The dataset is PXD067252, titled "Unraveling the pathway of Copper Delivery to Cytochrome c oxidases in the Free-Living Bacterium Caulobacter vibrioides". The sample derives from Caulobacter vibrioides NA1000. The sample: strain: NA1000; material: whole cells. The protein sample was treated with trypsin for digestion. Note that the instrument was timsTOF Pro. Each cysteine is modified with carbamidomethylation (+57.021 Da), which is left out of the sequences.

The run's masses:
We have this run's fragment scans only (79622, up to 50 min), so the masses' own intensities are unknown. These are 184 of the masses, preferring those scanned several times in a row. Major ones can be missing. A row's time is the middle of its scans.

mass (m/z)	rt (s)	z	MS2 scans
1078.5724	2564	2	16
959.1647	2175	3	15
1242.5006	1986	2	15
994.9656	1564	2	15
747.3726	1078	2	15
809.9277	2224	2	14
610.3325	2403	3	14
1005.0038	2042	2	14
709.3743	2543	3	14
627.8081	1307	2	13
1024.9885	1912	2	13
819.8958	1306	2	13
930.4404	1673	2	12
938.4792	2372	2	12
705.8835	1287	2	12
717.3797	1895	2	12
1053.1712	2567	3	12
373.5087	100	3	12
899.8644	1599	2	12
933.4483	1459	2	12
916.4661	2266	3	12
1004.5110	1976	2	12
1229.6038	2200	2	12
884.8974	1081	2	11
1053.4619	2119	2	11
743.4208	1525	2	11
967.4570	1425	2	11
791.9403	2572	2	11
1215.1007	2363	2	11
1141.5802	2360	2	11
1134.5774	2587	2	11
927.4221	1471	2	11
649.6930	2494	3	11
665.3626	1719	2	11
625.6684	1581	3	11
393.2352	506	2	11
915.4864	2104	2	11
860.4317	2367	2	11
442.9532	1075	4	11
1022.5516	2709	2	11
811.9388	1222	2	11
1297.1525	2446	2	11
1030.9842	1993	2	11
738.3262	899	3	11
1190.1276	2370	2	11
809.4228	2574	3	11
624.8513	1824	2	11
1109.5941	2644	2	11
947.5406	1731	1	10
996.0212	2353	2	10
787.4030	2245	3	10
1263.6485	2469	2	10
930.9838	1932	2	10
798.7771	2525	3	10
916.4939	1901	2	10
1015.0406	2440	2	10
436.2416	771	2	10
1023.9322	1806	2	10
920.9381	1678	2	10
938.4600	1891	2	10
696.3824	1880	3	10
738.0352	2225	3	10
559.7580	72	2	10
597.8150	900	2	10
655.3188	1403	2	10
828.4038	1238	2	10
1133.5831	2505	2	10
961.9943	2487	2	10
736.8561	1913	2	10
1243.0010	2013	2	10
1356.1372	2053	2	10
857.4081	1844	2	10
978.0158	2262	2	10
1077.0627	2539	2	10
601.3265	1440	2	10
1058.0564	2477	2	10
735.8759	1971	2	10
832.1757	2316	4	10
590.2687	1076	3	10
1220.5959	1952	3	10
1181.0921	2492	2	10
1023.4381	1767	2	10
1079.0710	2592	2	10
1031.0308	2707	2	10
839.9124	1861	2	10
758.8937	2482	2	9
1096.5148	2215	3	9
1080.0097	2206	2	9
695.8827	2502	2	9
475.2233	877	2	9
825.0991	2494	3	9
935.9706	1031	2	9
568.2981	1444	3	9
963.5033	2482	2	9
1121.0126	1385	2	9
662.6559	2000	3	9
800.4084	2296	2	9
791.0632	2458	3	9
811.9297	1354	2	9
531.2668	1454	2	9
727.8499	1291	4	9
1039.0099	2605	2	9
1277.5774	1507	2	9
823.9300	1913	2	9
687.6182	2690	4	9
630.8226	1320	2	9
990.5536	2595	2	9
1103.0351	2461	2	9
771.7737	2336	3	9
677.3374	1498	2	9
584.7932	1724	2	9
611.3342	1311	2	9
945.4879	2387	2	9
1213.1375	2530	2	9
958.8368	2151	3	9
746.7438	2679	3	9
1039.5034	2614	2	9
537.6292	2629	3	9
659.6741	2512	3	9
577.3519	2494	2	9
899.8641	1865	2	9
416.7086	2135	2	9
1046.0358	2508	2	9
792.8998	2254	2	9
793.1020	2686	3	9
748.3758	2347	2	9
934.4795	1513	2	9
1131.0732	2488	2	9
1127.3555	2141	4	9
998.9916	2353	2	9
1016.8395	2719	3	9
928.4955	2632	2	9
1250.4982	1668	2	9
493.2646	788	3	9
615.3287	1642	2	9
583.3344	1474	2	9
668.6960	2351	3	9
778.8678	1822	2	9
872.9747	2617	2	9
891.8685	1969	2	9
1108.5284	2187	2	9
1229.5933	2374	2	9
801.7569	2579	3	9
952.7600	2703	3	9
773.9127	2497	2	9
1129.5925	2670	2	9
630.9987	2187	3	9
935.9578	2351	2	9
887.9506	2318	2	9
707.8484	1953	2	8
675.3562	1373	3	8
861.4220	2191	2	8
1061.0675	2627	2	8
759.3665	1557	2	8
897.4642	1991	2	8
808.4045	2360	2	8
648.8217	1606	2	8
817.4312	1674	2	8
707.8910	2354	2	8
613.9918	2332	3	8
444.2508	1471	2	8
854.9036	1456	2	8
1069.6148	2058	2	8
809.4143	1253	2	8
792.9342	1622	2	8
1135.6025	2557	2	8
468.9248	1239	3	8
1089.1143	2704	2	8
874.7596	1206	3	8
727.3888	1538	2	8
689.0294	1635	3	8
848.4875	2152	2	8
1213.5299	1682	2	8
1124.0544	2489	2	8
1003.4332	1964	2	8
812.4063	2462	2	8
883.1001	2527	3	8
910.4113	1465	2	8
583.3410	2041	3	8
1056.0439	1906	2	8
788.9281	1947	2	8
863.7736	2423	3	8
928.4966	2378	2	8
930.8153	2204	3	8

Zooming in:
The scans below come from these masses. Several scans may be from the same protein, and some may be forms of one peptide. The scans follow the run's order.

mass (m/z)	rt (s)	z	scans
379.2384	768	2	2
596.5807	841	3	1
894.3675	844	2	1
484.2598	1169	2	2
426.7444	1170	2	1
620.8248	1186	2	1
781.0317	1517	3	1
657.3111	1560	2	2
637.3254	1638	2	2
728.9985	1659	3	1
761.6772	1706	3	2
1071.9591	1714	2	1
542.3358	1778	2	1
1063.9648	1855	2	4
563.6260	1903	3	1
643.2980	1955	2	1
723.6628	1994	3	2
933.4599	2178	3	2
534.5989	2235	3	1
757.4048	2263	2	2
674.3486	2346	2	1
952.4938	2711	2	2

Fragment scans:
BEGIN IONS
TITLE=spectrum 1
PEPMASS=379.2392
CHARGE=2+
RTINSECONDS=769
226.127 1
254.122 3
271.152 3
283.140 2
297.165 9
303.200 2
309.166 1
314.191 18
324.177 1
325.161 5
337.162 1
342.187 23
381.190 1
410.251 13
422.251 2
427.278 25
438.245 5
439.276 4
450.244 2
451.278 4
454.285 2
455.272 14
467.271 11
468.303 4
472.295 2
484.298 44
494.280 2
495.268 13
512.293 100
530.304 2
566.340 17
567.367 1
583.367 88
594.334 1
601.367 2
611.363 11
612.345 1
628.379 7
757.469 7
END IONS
Peptide call: RGGALGVK
Assignment confidence: high
Close rivals: none
Matched peaks: 512.293: b(6)+, 583.367: a(7)+, 484.298: a(6)+, 427.278: a(5)+, 342.187: b(4)+, 314.191: a(4)+, 455.272: b(5)+, 495.268: b(6)-NH3+, 611.363: b(7)+, 757.469: prec+, 438.245: b(5)-NH3+, 325.161: b(4)-NH3+, 271.152: b(3)+, 254.122: b(3)-NH3+, 601.367: y(7)+, 303.200: y(3)+, 494.280: b(6)-H2O+, 324.177: b(4)-H2O+, 594.334: b(7)-NH3+

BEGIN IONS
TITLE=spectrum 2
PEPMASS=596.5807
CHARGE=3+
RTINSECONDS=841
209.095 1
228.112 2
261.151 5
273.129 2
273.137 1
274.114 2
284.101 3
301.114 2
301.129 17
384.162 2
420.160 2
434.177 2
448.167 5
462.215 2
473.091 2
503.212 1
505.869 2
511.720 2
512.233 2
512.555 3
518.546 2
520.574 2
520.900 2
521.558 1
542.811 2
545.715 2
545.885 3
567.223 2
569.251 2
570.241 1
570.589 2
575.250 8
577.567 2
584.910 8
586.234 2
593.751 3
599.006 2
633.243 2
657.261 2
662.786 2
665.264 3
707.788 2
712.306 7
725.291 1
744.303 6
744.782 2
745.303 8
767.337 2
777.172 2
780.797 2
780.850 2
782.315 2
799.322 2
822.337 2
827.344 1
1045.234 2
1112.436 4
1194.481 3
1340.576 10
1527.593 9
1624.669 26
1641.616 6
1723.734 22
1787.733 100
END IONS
Peptide call: YHM(+15.99)GASSDREFDDNK
Assignment confidence: high
Close rivals: none
Matched peaks: 1787.733: prec+, 1624.669: y(14)+, 301.129: b(2)+, 1340.576: y(12)+, 1527.593: b(13)+, 575.250: prec-CH4SO+++, 712.306: y(13)-CH4SO++, 1641.616: b(14)+, 744.303: y(13)++, 261.151: y(2)+, 448.167: b(3)+, 1194.481: y(10)-H2O+, 567.223: b(10)-NH3++, 462.215: y(7)++, 384.162: y(6)++, 273.137: a(2)+

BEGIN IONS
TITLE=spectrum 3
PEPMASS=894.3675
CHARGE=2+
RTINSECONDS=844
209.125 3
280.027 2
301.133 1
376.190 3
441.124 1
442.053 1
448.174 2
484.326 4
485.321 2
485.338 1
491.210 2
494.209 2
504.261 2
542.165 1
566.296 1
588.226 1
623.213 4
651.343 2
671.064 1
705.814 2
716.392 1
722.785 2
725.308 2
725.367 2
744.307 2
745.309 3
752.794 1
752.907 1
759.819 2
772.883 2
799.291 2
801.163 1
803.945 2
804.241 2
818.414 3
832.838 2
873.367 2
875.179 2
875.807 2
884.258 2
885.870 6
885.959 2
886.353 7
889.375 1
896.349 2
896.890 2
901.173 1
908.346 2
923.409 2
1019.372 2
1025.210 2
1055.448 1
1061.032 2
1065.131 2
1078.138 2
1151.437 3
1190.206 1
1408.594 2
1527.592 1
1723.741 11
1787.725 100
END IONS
The same neutral mass as scan 2, at another charge and at about the same time. Recurring here: that scan's b(2)+, b(3)+, b(13)+ and y(13)++.
Peptide call: YHM(+15.99)GASSDREFDDNK
Assignment confidence: fairly high
Close rivals: none
Matched peaks: 885.870: prec-NH3++, 376.190: y(3)+, 491.210: y(4)+, 448.174: b(3)+, 923.409: y(7)+, 744.307: y(13)++, 301.133: b(2)+, 1527.592: b(13)+

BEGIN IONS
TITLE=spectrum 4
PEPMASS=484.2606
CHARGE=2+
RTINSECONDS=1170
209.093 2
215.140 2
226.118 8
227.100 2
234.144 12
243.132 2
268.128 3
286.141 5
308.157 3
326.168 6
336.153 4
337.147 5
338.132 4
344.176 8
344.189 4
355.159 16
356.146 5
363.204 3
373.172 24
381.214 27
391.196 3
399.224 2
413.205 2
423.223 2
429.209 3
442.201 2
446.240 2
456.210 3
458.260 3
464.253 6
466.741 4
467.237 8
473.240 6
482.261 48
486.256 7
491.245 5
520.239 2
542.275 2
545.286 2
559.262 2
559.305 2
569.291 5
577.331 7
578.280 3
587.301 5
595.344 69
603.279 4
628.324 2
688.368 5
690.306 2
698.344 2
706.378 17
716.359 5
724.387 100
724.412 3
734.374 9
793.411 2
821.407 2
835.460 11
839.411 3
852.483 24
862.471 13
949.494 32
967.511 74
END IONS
Peptide call: DKEITFSK
Assignment confidence: high
Close rivals: none
Matched peaks: 724.387: y(6)+, 967.511: prec+, 595.344: y(5)+, 482.261: y(4)+, 381.214: y(3)+, 373.172: b(3)+, 852.483: y(7)+, 706.378: y(6)-H2O+, 355.159: b(3)-H2O+, 234.144: y(2)+, 835.460: y(7)-NH3+, 734.374: b(6)+, 226.118: b(2)-H2O+, 486.256: b(4)+, 577.331: y(5)-H2O+, 464.253: y(4)-H2O+, 587.301: b(5)+, 356.146: b(3)-NH3+, 569.291: b(5)-H2O+, 716.359: b(6)-H2O+, 336.153: int(TFS), 458.260: a(4)+, 363.204: y(3)-H2O+, 559.305: a(5)+, 215.140: int(IT), 227.100: b(2)-NH3+, 793.411: a(7)+, 243.132: int(EI), 821.407: b(7)+

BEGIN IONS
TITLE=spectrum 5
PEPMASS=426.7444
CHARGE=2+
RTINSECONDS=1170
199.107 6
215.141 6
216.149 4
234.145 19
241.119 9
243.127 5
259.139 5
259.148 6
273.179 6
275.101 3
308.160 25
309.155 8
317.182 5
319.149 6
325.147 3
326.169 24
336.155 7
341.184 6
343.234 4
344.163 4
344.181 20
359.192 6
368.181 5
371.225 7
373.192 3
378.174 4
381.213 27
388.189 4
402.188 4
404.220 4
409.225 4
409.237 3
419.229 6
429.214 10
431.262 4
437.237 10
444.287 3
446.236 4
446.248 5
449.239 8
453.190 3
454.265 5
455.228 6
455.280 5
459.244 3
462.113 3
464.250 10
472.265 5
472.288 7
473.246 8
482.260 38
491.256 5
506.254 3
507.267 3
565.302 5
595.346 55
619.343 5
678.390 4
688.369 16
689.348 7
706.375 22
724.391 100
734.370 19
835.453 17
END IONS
Relative to scan 4, the neutral mass is about 115.03 Da lighter. Recurring here: scan 4's y(2)+, y(3)+, y(4)+, y(5)+ and y(6)+. Shifted by that mass: scan 4's b(4)+ to 371.225 (b(3)+ here), b(6)+ to 619.343 (b(5)+ here), b(7)+ to 706.375 (b(6)+ here).
Peptide call: KEITFSK
Assignment confidence: high
Close rivals: none
Matched peaks: 724.391: y(6)+, 595.346: y(5)+, 482.260: y(4)+, 381.213: y(3)+, 326.169: int(EIT-H2O), 706.375: b(6)+, 344.181: int(EIT), 234.145: y(2)+, 688.369: b(6)-H2O+, 464.250: y(4)-H2O+, 241.119: b(2)-NH3+, 449.239: int(ITFS), 689.348: b(6)-NH3+, 371.225: b(3)+, 336.155: int(TFS), 215.141: int(IT), 454.265: b(4)-H2O+, 619.343: b(5)+, 343.234: a(3)+

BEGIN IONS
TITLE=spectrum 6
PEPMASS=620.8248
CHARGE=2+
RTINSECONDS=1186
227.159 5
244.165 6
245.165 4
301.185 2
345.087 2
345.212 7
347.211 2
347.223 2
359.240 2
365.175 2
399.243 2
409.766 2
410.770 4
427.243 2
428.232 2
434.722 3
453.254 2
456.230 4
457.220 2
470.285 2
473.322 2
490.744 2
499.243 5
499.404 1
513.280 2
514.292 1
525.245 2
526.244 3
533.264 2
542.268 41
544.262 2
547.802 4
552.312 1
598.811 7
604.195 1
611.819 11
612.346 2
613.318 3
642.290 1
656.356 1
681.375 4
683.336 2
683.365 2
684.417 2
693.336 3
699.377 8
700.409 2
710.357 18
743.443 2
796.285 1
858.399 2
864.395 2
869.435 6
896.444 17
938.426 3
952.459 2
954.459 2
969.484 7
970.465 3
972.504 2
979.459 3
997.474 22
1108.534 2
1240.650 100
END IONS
Peptide call: RAAQDPAWTPK
Assignment confidence: high
Close rivals: none
Matched peaks: 1240.650: prec+, 542.268: b(5)+, 997.474: b(9)+, 710.357: b(7)+, 896.444: b(8)+, 611.819: prec-H2O++, 699.377: y(6)+, 345.212: y(3)+, 969.484: a(9)+, 244.165: y(2)+, 499.243: b(9)++, 681.375: y(6)-H2O+, 979.459: b(9)-H2O+, 693.336: b(7)-NH3+, 525.245: b(5)-NH3+, 399.243: a(4)+, 513.280: y(4)-H2O+, 427.243: b(4)+

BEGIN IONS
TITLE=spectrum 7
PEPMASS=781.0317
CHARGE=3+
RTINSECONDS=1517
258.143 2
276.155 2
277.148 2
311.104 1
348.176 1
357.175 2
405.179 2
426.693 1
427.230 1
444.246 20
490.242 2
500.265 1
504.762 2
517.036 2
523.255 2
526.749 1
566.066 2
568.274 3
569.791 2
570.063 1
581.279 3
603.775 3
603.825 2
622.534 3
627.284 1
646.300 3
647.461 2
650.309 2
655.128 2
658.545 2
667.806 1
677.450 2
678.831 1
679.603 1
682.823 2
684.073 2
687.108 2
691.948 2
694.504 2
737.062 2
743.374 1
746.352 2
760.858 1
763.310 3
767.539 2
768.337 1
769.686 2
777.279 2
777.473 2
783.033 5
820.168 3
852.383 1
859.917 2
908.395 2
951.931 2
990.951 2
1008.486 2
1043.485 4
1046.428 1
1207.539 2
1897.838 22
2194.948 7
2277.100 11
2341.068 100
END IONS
Peptide call: RTYCGNVGVQYM(+15.99)HISDPAEK
Assignment confidence: fairly high
Close rivals: none
Matched peaks: 2341.068: prec+, 1897.838: b(16)+, 444.246: y(4)+, 2194.948: b(19)+, 1043.485: y(9)+, 646.300: y(6)+, 568.274: b(10)++, 603.775: y(10)++, 908.395: b(8)+, 951.931: y(17)-H2O++, 258.143: y(2)-H2O+, 276.155: y(2)+, 667.806: y(11)++

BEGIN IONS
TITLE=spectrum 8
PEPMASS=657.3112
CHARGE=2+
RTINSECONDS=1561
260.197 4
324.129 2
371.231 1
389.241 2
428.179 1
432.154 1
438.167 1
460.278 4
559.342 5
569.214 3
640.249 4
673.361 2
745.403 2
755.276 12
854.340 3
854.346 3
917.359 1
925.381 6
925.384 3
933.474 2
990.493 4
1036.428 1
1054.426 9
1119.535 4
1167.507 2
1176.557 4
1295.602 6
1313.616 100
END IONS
Peptide call: HGEGGMADVAELK
Assignment confidence: high
Close rivals: none
Matched peaks: 1313.616: prec+, 755.276: b(8)+, 1054.426: b(11)+, 559.342: y(5)+, 1176.557: y(12)+, 990.493: y(10)+, 1119.535: y(11)+, 460.278: y(4)+, 640.249: b(7)+, 260.197: y(2)+, 854.346: b(9)+, 569.214: b(6)+, 925.384: b(10)+, 324.129: b(3)+, 389.241: y(3)+, 1167.507: b(12)+, 933.474: y(9)+, 745.403: y(7)+, 371.231: y(3)-H2O+, 438.167: b(5)+, 1036.428: b(11)-H2O+

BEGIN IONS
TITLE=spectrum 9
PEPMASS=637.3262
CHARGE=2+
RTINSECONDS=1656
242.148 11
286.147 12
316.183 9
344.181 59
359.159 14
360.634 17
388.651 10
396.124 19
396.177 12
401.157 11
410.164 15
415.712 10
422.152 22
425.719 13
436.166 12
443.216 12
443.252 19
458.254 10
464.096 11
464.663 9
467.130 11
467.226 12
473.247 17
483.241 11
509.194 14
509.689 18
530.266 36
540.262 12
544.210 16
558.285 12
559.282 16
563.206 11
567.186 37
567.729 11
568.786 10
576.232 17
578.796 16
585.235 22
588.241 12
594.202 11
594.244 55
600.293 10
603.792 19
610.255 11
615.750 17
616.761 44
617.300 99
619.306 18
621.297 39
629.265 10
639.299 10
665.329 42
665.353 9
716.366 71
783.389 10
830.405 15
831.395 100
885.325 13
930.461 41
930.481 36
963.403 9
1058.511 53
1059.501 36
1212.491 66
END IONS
Peptide call: unknown

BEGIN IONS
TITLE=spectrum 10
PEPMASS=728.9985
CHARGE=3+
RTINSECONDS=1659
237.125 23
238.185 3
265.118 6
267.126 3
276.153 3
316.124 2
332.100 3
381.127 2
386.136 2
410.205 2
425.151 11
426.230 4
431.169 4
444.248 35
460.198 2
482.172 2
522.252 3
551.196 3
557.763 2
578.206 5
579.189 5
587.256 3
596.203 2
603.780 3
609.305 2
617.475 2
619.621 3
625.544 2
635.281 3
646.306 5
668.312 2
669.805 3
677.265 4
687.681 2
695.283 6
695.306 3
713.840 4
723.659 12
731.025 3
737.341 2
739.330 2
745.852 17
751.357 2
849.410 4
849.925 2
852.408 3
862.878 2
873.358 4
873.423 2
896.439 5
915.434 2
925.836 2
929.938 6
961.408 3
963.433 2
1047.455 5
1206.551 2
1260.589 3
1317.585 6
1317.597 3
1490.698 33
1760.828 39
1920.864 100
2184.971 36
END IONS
Relative to scan 7, this peptide measures about 156.10 Da lighter. Shared peaks include scan 7's y(2)+, y(4)+, y(6)+ and y(10)++.
Peptide call: TYCGNVGVQYM(+15.99)HISDPAEK
Assignment confidence: high
Close rivals: none
Matched peaks: 1920.864: y(17)+, 1760.828: y(16)+, 2184.971: prec+, 444.248: y(4)+, 1490.698: y(13)+, 237.125: a(2)+, 745.852: y(13)++, 425.151: b(3)+, 1317.585: y(11)-NH3+, 695.283: b(6)+, 265.118: b(2)+, 646.306: y(6)+, 578.206: b(5)-H2O+, 579.189: b(5)-NH3+, 896.439: y(8)+, 677.265: b(6)-H2O+, 431.169: int(CGNV), 426.230: y(4)-H2O+, 603.780: y(10)++, 852.408: y(15)++, 276.153: y(2)+, 522.252: y(9)++, 381.127: int(YCG), 1206.551: y(10)+, 482.172: b(4)+, 737.341: y(13)-NH3++

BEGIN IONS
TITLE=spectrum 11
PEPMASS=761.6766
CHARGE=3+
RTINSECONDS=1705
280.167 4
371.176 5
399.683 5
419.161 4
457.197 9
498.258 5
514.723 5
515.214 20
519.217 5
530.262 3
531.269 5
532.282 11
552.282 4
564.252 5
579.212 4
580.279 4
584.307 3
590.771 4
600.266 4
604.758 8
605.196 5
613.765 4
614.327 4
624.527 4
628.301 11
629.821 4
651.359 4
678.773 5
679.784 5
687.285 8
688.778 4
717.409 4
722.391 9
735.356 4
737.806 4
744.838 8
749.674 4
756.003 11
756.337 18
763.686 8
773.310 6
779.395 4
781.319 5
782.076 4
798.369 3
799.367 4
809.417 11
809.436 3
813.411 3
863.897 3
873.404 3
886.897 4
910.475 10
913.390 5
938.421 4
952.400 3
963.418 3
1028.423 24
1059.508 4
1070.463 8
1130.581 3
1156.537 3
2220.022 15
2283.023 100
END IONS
Peptide call: RFGHNEGDDPTM(+15.99)TSPLMYAK
Assignment confidence: fairly high
Close rivals: none
Matched peaks: 2283.023: prec+, 1028.423: b(9)+, 756.337: prec-NH3+++ isotope, 628.301: y(11)++, 756.003: prec-NH3+++, 809.417: y(7)+, 910.475: y(8)+, 722.391: y(6)+, 457.197: b(8)++, 604.758: b(11)-H2O++, 687.285: b(12)++, 498.258: b(4)+, 781.319: b(14)++, 678.773: b(12)-NH3++, 913.390: b(8)+, 371.176: b(6)++, 399.683: b(7)++, 613.765: b(11)++, 737.806: b(13)++, 798.369: b(7)+

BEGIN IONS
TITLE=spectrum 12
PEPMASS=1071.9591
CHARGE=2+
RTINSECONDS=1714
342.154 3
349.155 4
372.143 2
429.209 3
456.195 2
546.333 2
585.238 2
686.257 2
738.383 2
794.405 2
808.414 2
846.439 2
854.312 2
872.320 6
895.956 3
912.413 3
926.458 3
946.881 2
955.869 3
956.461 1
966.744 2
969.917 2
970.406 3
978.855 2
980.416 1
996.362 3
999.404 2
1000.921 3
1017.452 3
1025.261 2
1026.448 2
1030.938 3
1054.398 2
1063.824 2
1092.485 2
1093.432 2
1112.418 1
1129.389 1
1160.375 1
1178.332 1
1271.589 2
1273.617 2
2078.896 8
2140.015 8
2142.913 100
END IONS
Peptide call: FGHNEGDDPTM(+15.99)TSPLM(+15.99)YAK
Assignment confidence: fairly high
Close rivals: none
Matched peaks: 872.320: b(8)+, 926.458: y(8)+, 342.154: b(3)+, 585.238: b(5)+, 738.383: y(6)+, 854.312: b(8)-H2O+, 1271.589: y(11)+, 456.195: b(4)+, 969.917: y(17)++

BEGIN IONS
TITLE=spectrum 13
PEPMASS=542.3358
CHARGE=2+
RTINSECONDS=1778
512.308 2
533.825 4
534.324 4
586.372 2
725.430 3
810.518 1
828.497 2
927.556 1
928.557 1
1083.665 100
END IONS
Peptide call: RVLEGLGLAR
Assignment confidence: fairly high
Close rivals: none
Matched peaks: 1083.665: prec+, 534.324: prec-NH3++ isotope, 533.825: prec-NH3++, 725.430: b(7)+, 828.497: y(8)+, 586.372: y(6)+, 927.556: y(9)+, 928.557: y(9)+ isotope

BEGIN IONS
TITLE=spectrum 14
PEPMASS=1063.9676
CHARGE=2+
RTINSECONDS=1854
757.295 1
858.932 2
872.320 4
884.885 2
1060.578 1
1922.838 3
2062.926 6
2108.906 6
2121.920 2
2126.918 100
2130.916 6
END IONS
Peptide call: FGHNEGDDPTM(+15.99)TSPLMYAK
Assignment confidence: very low
Close rivals: FGHNEGDDPTMTSPLM(+15.99)YAK (very low)
Matched peaks, taking the likeliest candidate: 2126.918: prec+, 872.320: b(8)+, 1922.838: y(17)+, 884.885: y(16)-NH3++, 757.295: b(7)+

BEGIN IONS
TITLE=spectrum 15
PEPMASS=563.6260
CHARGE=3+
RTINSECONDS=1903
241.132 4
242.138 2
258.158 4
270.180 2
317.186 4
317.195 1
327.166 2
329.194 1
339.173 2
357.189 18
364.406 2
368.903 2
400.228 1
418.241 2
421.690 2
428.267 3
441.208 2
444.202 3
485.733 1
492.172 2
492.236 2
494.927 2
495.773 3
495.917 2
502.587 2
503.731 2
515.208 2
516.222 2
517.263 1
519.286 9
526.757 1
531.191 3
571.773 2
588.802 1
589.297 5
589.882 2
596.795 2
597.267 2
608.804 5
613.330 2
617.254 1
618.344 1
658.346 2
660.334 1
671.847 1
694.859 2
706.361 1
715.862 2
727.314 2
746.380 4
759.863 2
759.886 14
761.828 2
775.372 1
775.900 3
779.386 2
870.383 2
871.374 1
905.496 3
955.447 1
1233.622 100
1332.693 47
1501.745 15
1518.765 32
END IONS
Peptide call: GIWVGADRDSITTAAR
Assignment confidence: high
Close rivals: none
Matched peaks: 1233.622: y(12)+, 1332.693: y(13)+, 1518.765: y(14)+, 357.189: b(3)+, 1501.745: y(14)-NH3+, 759.886: y(14)++, 519.286: y(5)+, 608.804: y(12)-NH3++, 495.773: y(9)++, 418.241: y(4)+, 658.346: y(13)-NH3++, 329.194: a(3)+, 485.733: b(9)++, 400.228: y(4)-H2O+, 588.802: y(11)++, 317.195: y(3)+

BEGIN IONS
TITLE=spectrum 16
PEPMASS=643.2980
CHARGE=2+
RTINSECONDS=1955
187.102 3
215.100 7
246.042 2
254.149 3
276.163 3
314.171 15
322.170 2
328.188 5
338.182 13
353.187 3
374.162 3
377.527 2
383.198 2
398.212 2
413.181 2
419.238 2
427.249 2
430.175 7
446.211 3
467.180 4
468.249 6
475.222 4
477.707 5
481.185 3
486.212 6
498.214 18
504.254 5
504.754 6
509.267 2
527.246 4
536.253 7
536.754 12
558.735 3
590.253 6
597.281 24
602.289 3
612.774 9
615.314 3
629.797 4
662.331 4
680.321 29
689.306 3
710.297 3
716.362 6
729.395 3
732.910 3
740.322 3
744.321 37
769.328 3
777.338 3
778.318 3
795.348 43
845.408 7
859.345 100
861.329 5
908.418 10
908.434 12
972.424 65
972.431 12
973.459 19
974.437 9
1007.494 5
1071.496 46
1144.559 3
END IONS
Peptide call: DVVIDM(+15.99)VCYR
Assignment confidence: high
Close rivals: none
Matched peaks: 859.345: y(6)+, 1071.496: y(8)+, 795.348: y(6)-CH4SO+, 744.321: y(5)+, 680.321: y(5)-CH4SO+, 597.281: y(4)+, 498.214: y(3)+, 314.171: b(3)+, 338.182: y(2)+, 908.434: y(7)-CH4SO+, 972.431: y(7)+, 430.175: y(6)++, 536.253: y(8)++, 215.100: b(2)+, 477.707: y(7)-H2O++, 1007.494: y(8)-CH4SO+, 504.254: y(8)-CH4SO++, 328.188: int(VID), 475.222: int(VIDM(+15.99)), 527.246: y(8)-H2O++, 481.185: y(3)-NH3+, 427.249: b(4)+

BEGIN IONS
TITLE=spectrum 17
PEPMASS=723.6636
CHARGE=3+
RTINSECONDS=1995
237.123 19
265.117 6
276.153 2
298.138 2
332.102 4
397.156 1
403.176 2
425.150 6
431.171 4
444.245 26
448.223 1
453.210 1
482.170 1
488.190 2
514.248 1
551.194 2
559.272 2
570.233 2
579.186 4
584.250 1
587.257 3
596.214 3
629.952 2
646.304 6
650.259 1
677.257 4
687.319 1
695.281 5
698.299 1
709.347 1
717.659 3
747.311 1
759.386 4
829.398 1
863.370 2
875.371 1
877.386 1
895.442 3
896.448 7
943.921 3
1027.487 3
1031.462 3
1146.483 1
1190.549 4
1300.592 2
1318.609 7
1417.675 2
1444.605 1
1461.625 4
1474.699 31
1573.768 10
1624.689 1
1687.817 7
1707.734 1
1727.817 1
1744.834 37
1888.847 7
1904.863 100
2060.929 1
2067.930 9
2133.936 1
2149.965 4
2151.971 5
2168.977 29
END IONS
Against scan 10, this peptide measures about 16.00 Da lighter. Shared peaks include that scan's b(2)+, b(3)+, b(4)+, b(6)+, y(2)+, y(4)+, y(6)+ and y(8)+. Shifted by that mass, divided by the ion's charge: scan 10's y(9)++ to 514.248, y(10)+ to 1190.549, y(13)+ to 1474.699, y(16)+ to 1744.834, y(17)+ to 1904.863.
Peptide call: TYCGNVGVQYMHISDPAEK
Assignment confidence: high
Close rivals: none
Matched peaks: 1904.863: y(17)+, 1744.834: y(16)+, 1474.699: y(13)+, 2168.977: prec+, 444.245: y(4)+, 237.123: a(2)+, 1573.768: y(14)+, 2067.930: y(18)+, 1687.817: y(15)+, 1318.609: y(11)+, 896.448: y(8)+, 646.304: y(6)+, 265.117: b(2)+, 425.150: b(3)+, 695.281: b(6)+, 1190.549: y(10)+, 332.102: int(CGN), 759.386: y(7)+, 431.171: int(CGNV), 579.186: b(5)-NH3+, 717.659: prec-H2O+++, 1027.487: y(9)+, 943.921: y(17)-H2O++, 596.214: b(5)+, 1300.592: y(11)-H2O+, 559.272: y(5)+, 298.138: int(PAE), 1417.675: y(12)+, 276.153: y(2)+, 863.370: b(15)++, 1707.734: b(15)-H2O+, 397.156: a(3)+, 1727.817: y(16)-NH3+, 482.170: b(4)+, 514.248: y(9)++, 709.347: y(12)++, 453.210: int(HISD)

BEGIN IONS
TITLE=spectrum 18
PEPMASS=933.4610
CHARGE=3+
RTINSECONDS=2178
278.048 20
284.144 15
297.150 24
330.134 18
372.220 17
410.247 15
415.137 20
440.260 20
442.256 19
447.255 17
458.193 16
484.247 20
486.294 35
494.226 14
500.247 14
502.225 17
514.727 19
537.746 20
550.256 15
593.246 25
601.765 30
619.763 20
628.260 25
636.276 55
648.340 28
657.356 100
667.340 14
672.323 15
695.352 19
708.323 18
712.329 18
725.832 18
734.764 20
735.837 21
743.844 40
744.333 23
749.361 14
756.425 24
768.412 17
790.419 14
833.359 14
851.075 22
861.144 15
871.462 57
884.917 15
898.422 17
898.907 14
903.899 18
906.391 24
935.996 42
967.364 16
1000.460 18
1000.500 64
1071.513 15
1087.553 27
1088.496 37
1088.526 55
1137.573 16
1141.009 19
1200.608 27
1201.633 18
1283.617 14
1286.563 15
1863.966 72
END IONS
Peptide call: ITPQACGGSATANGQALLSEDVGNPELK
Assignment confidence: fairly high
Close rivals: none
Matched peaks: 657.356: y(6)+, 1000.500: y(9)+, 871.462: y(8)+, 486.294: y(4)+, 648.340: y(12)-H2O++, 1200.608: y(11)+, 756.425: y(7)+, 372.220: y(3)-NH3+, 1286.563: b(14)+, 1283.617: y(26)-H2O++

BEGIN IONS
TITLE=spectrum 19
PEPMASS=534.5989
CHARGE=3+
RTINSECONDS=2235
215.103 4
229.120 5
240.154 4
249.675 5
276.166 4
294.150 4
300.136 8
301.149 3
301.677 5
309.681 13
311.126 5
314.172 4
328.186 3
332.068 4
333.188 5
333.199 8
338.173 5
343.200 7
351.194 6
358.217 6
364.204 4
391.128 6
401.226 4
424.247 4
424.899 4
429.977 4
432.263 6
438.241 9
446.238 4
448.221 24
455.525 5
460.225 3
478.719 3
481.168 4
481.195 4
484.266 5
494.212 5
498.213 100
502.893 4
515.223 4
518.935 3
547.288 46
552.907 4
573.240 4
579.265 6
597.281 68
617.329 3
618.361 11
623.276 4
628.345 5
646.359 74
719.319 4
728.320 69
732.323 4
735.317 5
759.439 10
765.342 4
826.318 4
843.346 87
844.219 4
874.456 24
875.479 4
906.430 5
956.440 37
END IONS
Peptide call: FGKDVVIDMVCYR
Assignment confidence: high
Close rivals: none
Matched peaks: 498.213: y(3)+, 843.346: y(6)+, 646.359: b(6)+, 728.320: y(5)+, 597.281: y(4)+, 547.288: b(5)+, 956.440: y(7)+, 448.221: b(4)+, 874.456: b(8)+, 618.361: a(6)+, 759.439: b(7)+, 343.200: int(KDV), 333.188: b(3)+, 628.345: b(6)-H2O+, 229.120: int(ID), 314.172: int(DVV), 826.318: y(6)-NH3+, 215.103: int(DV), 301.149: int(GKD), 328.186: int(VID), 478.719: y(7)++

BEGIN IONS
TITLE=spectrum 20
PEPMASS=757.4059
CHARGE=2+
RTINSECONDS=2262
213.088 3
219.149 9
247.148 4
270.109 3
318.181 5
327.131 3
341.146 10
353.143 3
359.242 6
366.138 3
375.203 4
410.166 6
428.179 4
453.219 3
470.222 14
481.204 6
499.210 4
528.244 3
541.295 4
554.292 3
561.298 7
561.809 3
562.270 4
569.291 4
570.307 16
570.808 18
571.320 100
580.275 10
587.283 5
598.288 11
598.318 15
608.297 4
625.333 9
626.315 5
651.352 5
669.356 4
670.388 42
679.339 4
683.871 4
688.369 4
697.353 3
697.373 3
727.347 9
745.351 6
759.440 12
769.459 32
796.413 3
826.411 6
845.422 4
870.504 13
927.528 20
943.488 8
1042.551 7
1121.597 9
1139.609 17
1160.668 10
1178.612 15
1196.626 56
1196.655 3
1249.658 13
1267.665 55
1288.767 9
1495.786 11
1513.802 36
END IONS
Peptide call: FVAGPDGTVVPDLAR
Assignment confidence: high
Close rivals: none
Matched peaks: 571.320: y(5)+, 1196.626: y(12)+, 1267.665: y(13)+, 670.388: y(6)+, 1513.802: prec+, 769.459: y(7)+, 927.528: y(9)+, 570.808: y(11)++ isotope, 1139.609: y(11)+, 570.307: y(11)++, 1178.612: y(12)-H2O+, 470.222: int(PDGTV), 1249.658: y(13)-H2O+, 870.504: y(8)+, 341.146: int(AGPD), 219.149: a(2)+, 727.347: b(8)-H2O+, 1121.597: y(11)-H2O+, 625.333: y(13)-H2O++, 943.488: b(10)+, 561.298: y(11)-H2O++, 1042.551: y(10)+, 745.351: b(8)+, 359.242: y(3)+, 826.411: b(9)-H2O+, 318.181: b(3)+, 587.283: b(6)+, 569.291: int(PDGTVV), 375.203: b(4)+, 683.871: y(14)++, 327.131: int(GPDG), 554.292: y(5)-NH3+, 270.109: int(GPD), 213.088: int(PD)

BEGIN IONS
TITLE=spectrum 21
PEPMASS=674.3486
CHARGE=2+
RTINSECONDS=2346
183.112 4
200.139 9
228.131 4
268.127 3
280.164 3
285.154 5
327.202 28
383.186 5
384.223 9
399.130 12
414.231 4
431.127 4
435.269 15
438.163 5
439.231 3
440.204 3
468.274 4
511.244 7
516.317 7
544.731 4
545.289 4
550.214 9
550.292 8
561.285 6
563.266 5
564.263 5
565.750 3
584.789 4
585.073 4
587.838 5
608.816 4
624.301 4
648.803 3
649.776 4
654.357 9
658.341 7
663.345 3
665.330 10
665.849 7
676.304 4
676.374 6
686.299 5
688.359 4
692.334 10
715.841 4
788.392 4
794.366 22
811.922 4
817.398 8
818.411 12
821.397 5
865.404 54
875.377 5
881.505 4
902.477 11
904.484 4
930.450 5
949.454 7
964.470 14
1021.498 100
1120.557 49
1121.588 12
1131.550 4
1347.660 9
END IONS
Peptide call: NLVGVAEDDFIR
Assignment confidence: high
Close rivals: none
Matched peaks: 1021.498: y(9)+, 865.404: y(7)+, 1120.557: y(10)+, 327.202: b(3)+, 794.366: y(6)+, 435.269: y(3)+, 964.470: y(8)+, 665.330: y(5)+, 200.139: a(2)+, 384.223: b(4)+, 550.292: y(4)+, 511.244: y(9)++, 228.131: b(2)+, 608.816: y(11)-NH3++

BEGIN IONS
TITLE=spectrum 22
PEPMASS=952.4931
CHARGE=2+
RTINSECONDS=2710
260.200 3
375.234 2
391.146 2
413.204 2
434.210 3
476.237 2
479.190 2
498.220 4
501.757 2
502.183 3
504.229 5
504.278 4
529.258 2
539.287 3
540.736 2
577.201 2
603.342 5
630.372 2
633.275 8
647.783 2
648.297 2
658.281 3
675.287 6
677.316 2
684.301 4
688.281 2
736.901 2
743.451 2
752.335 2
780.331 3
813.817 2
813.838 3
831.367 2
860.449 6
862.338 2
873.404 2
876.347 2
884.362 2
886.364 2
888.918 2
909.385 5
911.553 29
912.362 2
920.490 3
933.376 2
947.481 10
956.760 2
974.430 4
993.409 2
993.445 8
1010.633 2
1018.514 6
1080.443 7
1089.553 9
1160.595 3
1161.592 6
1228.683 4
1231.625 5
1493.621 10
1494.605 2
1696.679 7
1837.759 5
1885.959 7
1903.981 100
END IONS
Peptide call: FGLDGGEAM(+15.99)VPALEQIIK
Assignment confidence: fairly high
Close rivals: none
Matched peaks: 1903.981: prec+, 911.553: y(8)+, 993.445: b(10)+, 1228.683: y(11)+, 658.281: b(7)-H2O+, 260.200: y(2)+, 920.490: prec-CH4SO++, 1010.633: y(9)+, 630.372: y(5)+, 743.451: y(6)+, 876.347: b(9)-H2O+
Probably mixed in: ISSSEEFEGNPMADMAAAASQEVELSR (3+), giving 375.234: y(3)+, 504.229: b(5)+, 504.278: y(4)+, 603.342: y(5)+, 860.449: y(7)+, 909.385: b(8)+, 947.481: y(8)+, 1018.514: y(9)+, 1080.443: b(10)+, 1089.553: y(10)+, 1231.625: y(12)+, 1494.605: b(14)+, 1696.679: b(16)+

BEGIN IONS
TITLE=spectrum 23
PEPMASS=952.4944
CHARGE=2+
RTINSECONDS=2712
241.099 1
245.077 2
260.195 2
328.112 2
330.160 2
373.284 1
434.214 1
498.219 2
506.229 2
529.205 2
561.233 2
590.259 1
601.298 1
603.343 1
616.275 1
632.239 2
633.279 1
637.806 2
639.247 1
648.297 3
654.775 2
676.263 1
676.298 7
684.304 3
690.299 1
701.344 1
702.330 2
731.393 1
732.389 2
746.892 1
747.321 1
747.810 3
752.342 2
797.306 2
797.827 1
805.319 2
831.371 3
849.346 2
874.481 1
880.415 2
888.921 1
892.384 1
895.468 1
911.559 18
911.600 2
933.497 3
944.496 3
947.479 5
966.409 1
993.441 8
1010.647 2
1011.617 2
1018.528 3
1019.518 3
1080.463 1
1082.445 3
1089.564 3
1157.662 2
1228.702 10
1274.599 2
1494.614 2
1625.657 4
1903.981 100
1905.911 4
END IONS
Same precursor as scan 22 and at about the same time. The peaks in common include scan 22's b(10)+, y(2)+, y(8)+ and y(11)+.
Peptide call: FGLDGGEAM(+15.99)VPALEQIIK
Assignment confidence: fairly high
Close rivals: none
Matched peaks: 1903.981: prec+, 911.559: y(8)+, 1228.702: y(11)+, 993.441: b(10)+, 676.298: b(7)+, 648.297: a(7)+, 1157.662: y(10)+, 1274.599: b(13)+, 260.195: y(2)+, 747.321: b(8)+, 373.284: y(3)+
Probably mixed in: ISSSEEFEGNPMADMAAAASQEVELSR (3+), giving 633.279: b(6)+, 732.389: y(6)+, 947.479: y(8)+, 966.409: b(9)+, 1089.564: y(10)+, 1494.614: b(14)+, 1625.657: b(15)+

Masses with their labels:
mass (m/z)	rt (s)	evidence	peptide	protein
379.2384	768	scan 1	RGGALGVK	sucA
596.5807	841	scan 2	YHM(+15.99)GASSDREFDDNK	sucA
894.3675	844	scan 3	YHM(+15.99)GASSDREFDDNK	sucA
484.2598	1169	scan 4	DKEITFSK	sucA
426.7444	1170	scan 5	KEITFSK	sucA
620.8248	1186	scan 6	RAAQDPAWTPK	sucA
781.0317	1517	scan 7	RTYCGNVGVQYM(+15.99)HISDPAEK	sucA
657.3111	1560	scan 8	HGEGGMADVAELK	Adenosine 5'-monophosphoramidase (A0A0H3CAT7)
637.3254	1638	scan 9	unlabelled	-
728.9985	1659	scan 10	TYCGNVGVQYM(+15.99)HISDPAEK	sucA
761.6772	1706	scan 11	RFGHNEGDDPTM(+15.99)TSPLMYAK	sucA
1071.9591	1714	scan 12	FGHNEGDDPTM(+15.99)TSPLM(+15.99)YAK	sucA
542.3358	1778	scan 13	RVLEGLGLAR	RNA-binding protein, YlxR family (A0A0H3C2L2)
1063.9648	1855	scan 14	FGHNEGDDPTM(+15.99)TSPLMYAK (only a guess)	sucA, if the peptide is right
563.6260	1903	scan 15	GIWVGADRDSITTAAR	RNA-binding protein, YlxR family (A0A0H3C2L2)
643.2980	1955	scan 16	DVVIDM(+15.99)VCYR	sucA
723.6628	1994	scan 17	TYCGNVGVQYMHISDPAEK	sucA
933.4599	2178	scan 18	ITPQACGGSATANGQALLSEDVGNPELK	TonB-dependent receptor (A0A0H3C5V2)
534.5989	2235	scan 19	FGKDVVIDMVCYR	sucA
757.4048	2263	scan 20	FVAGPDGTVVPDLAR	RNA-binding protein, YlxR family (A0A0H3C2L2)
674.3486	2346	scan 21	NLVGVAEDDFIR	TonB-dependent receptor (A0A0H3C5V2)
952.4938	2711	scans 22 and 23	FGLDGGEAM(+15.99)VPALEQIIK	sucA

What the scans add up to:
- Scans 1, 2, 3, 4, 5, 6, 7, 10, 11, 12, 16, 17, 19, 22 and 23: 12 peptides of 2-oxoglutarate dehydrogenase E1 component (sucA, A0A0H3C4B5). These scans cover residues 60-70, 193-212, 223-230, 260-285, 333-347 and 483-515 of its 987 residues. Scan 14 may belong here too.
- Scans 13, 15 and 20: 3 peptides of RNA-binding protein, YlxR family (CCNA_00042, A0A0H3C2L2). These scans cover residues 34-48, 54-69 and 98-107 of its 216 residues.
- Scans 18 and 21: 2 peptides of TonB-dependent receptor (CCNA_00615, A0A0H3C5V2). These scans cover residues 696-723 and 755-766 of its 972 residues.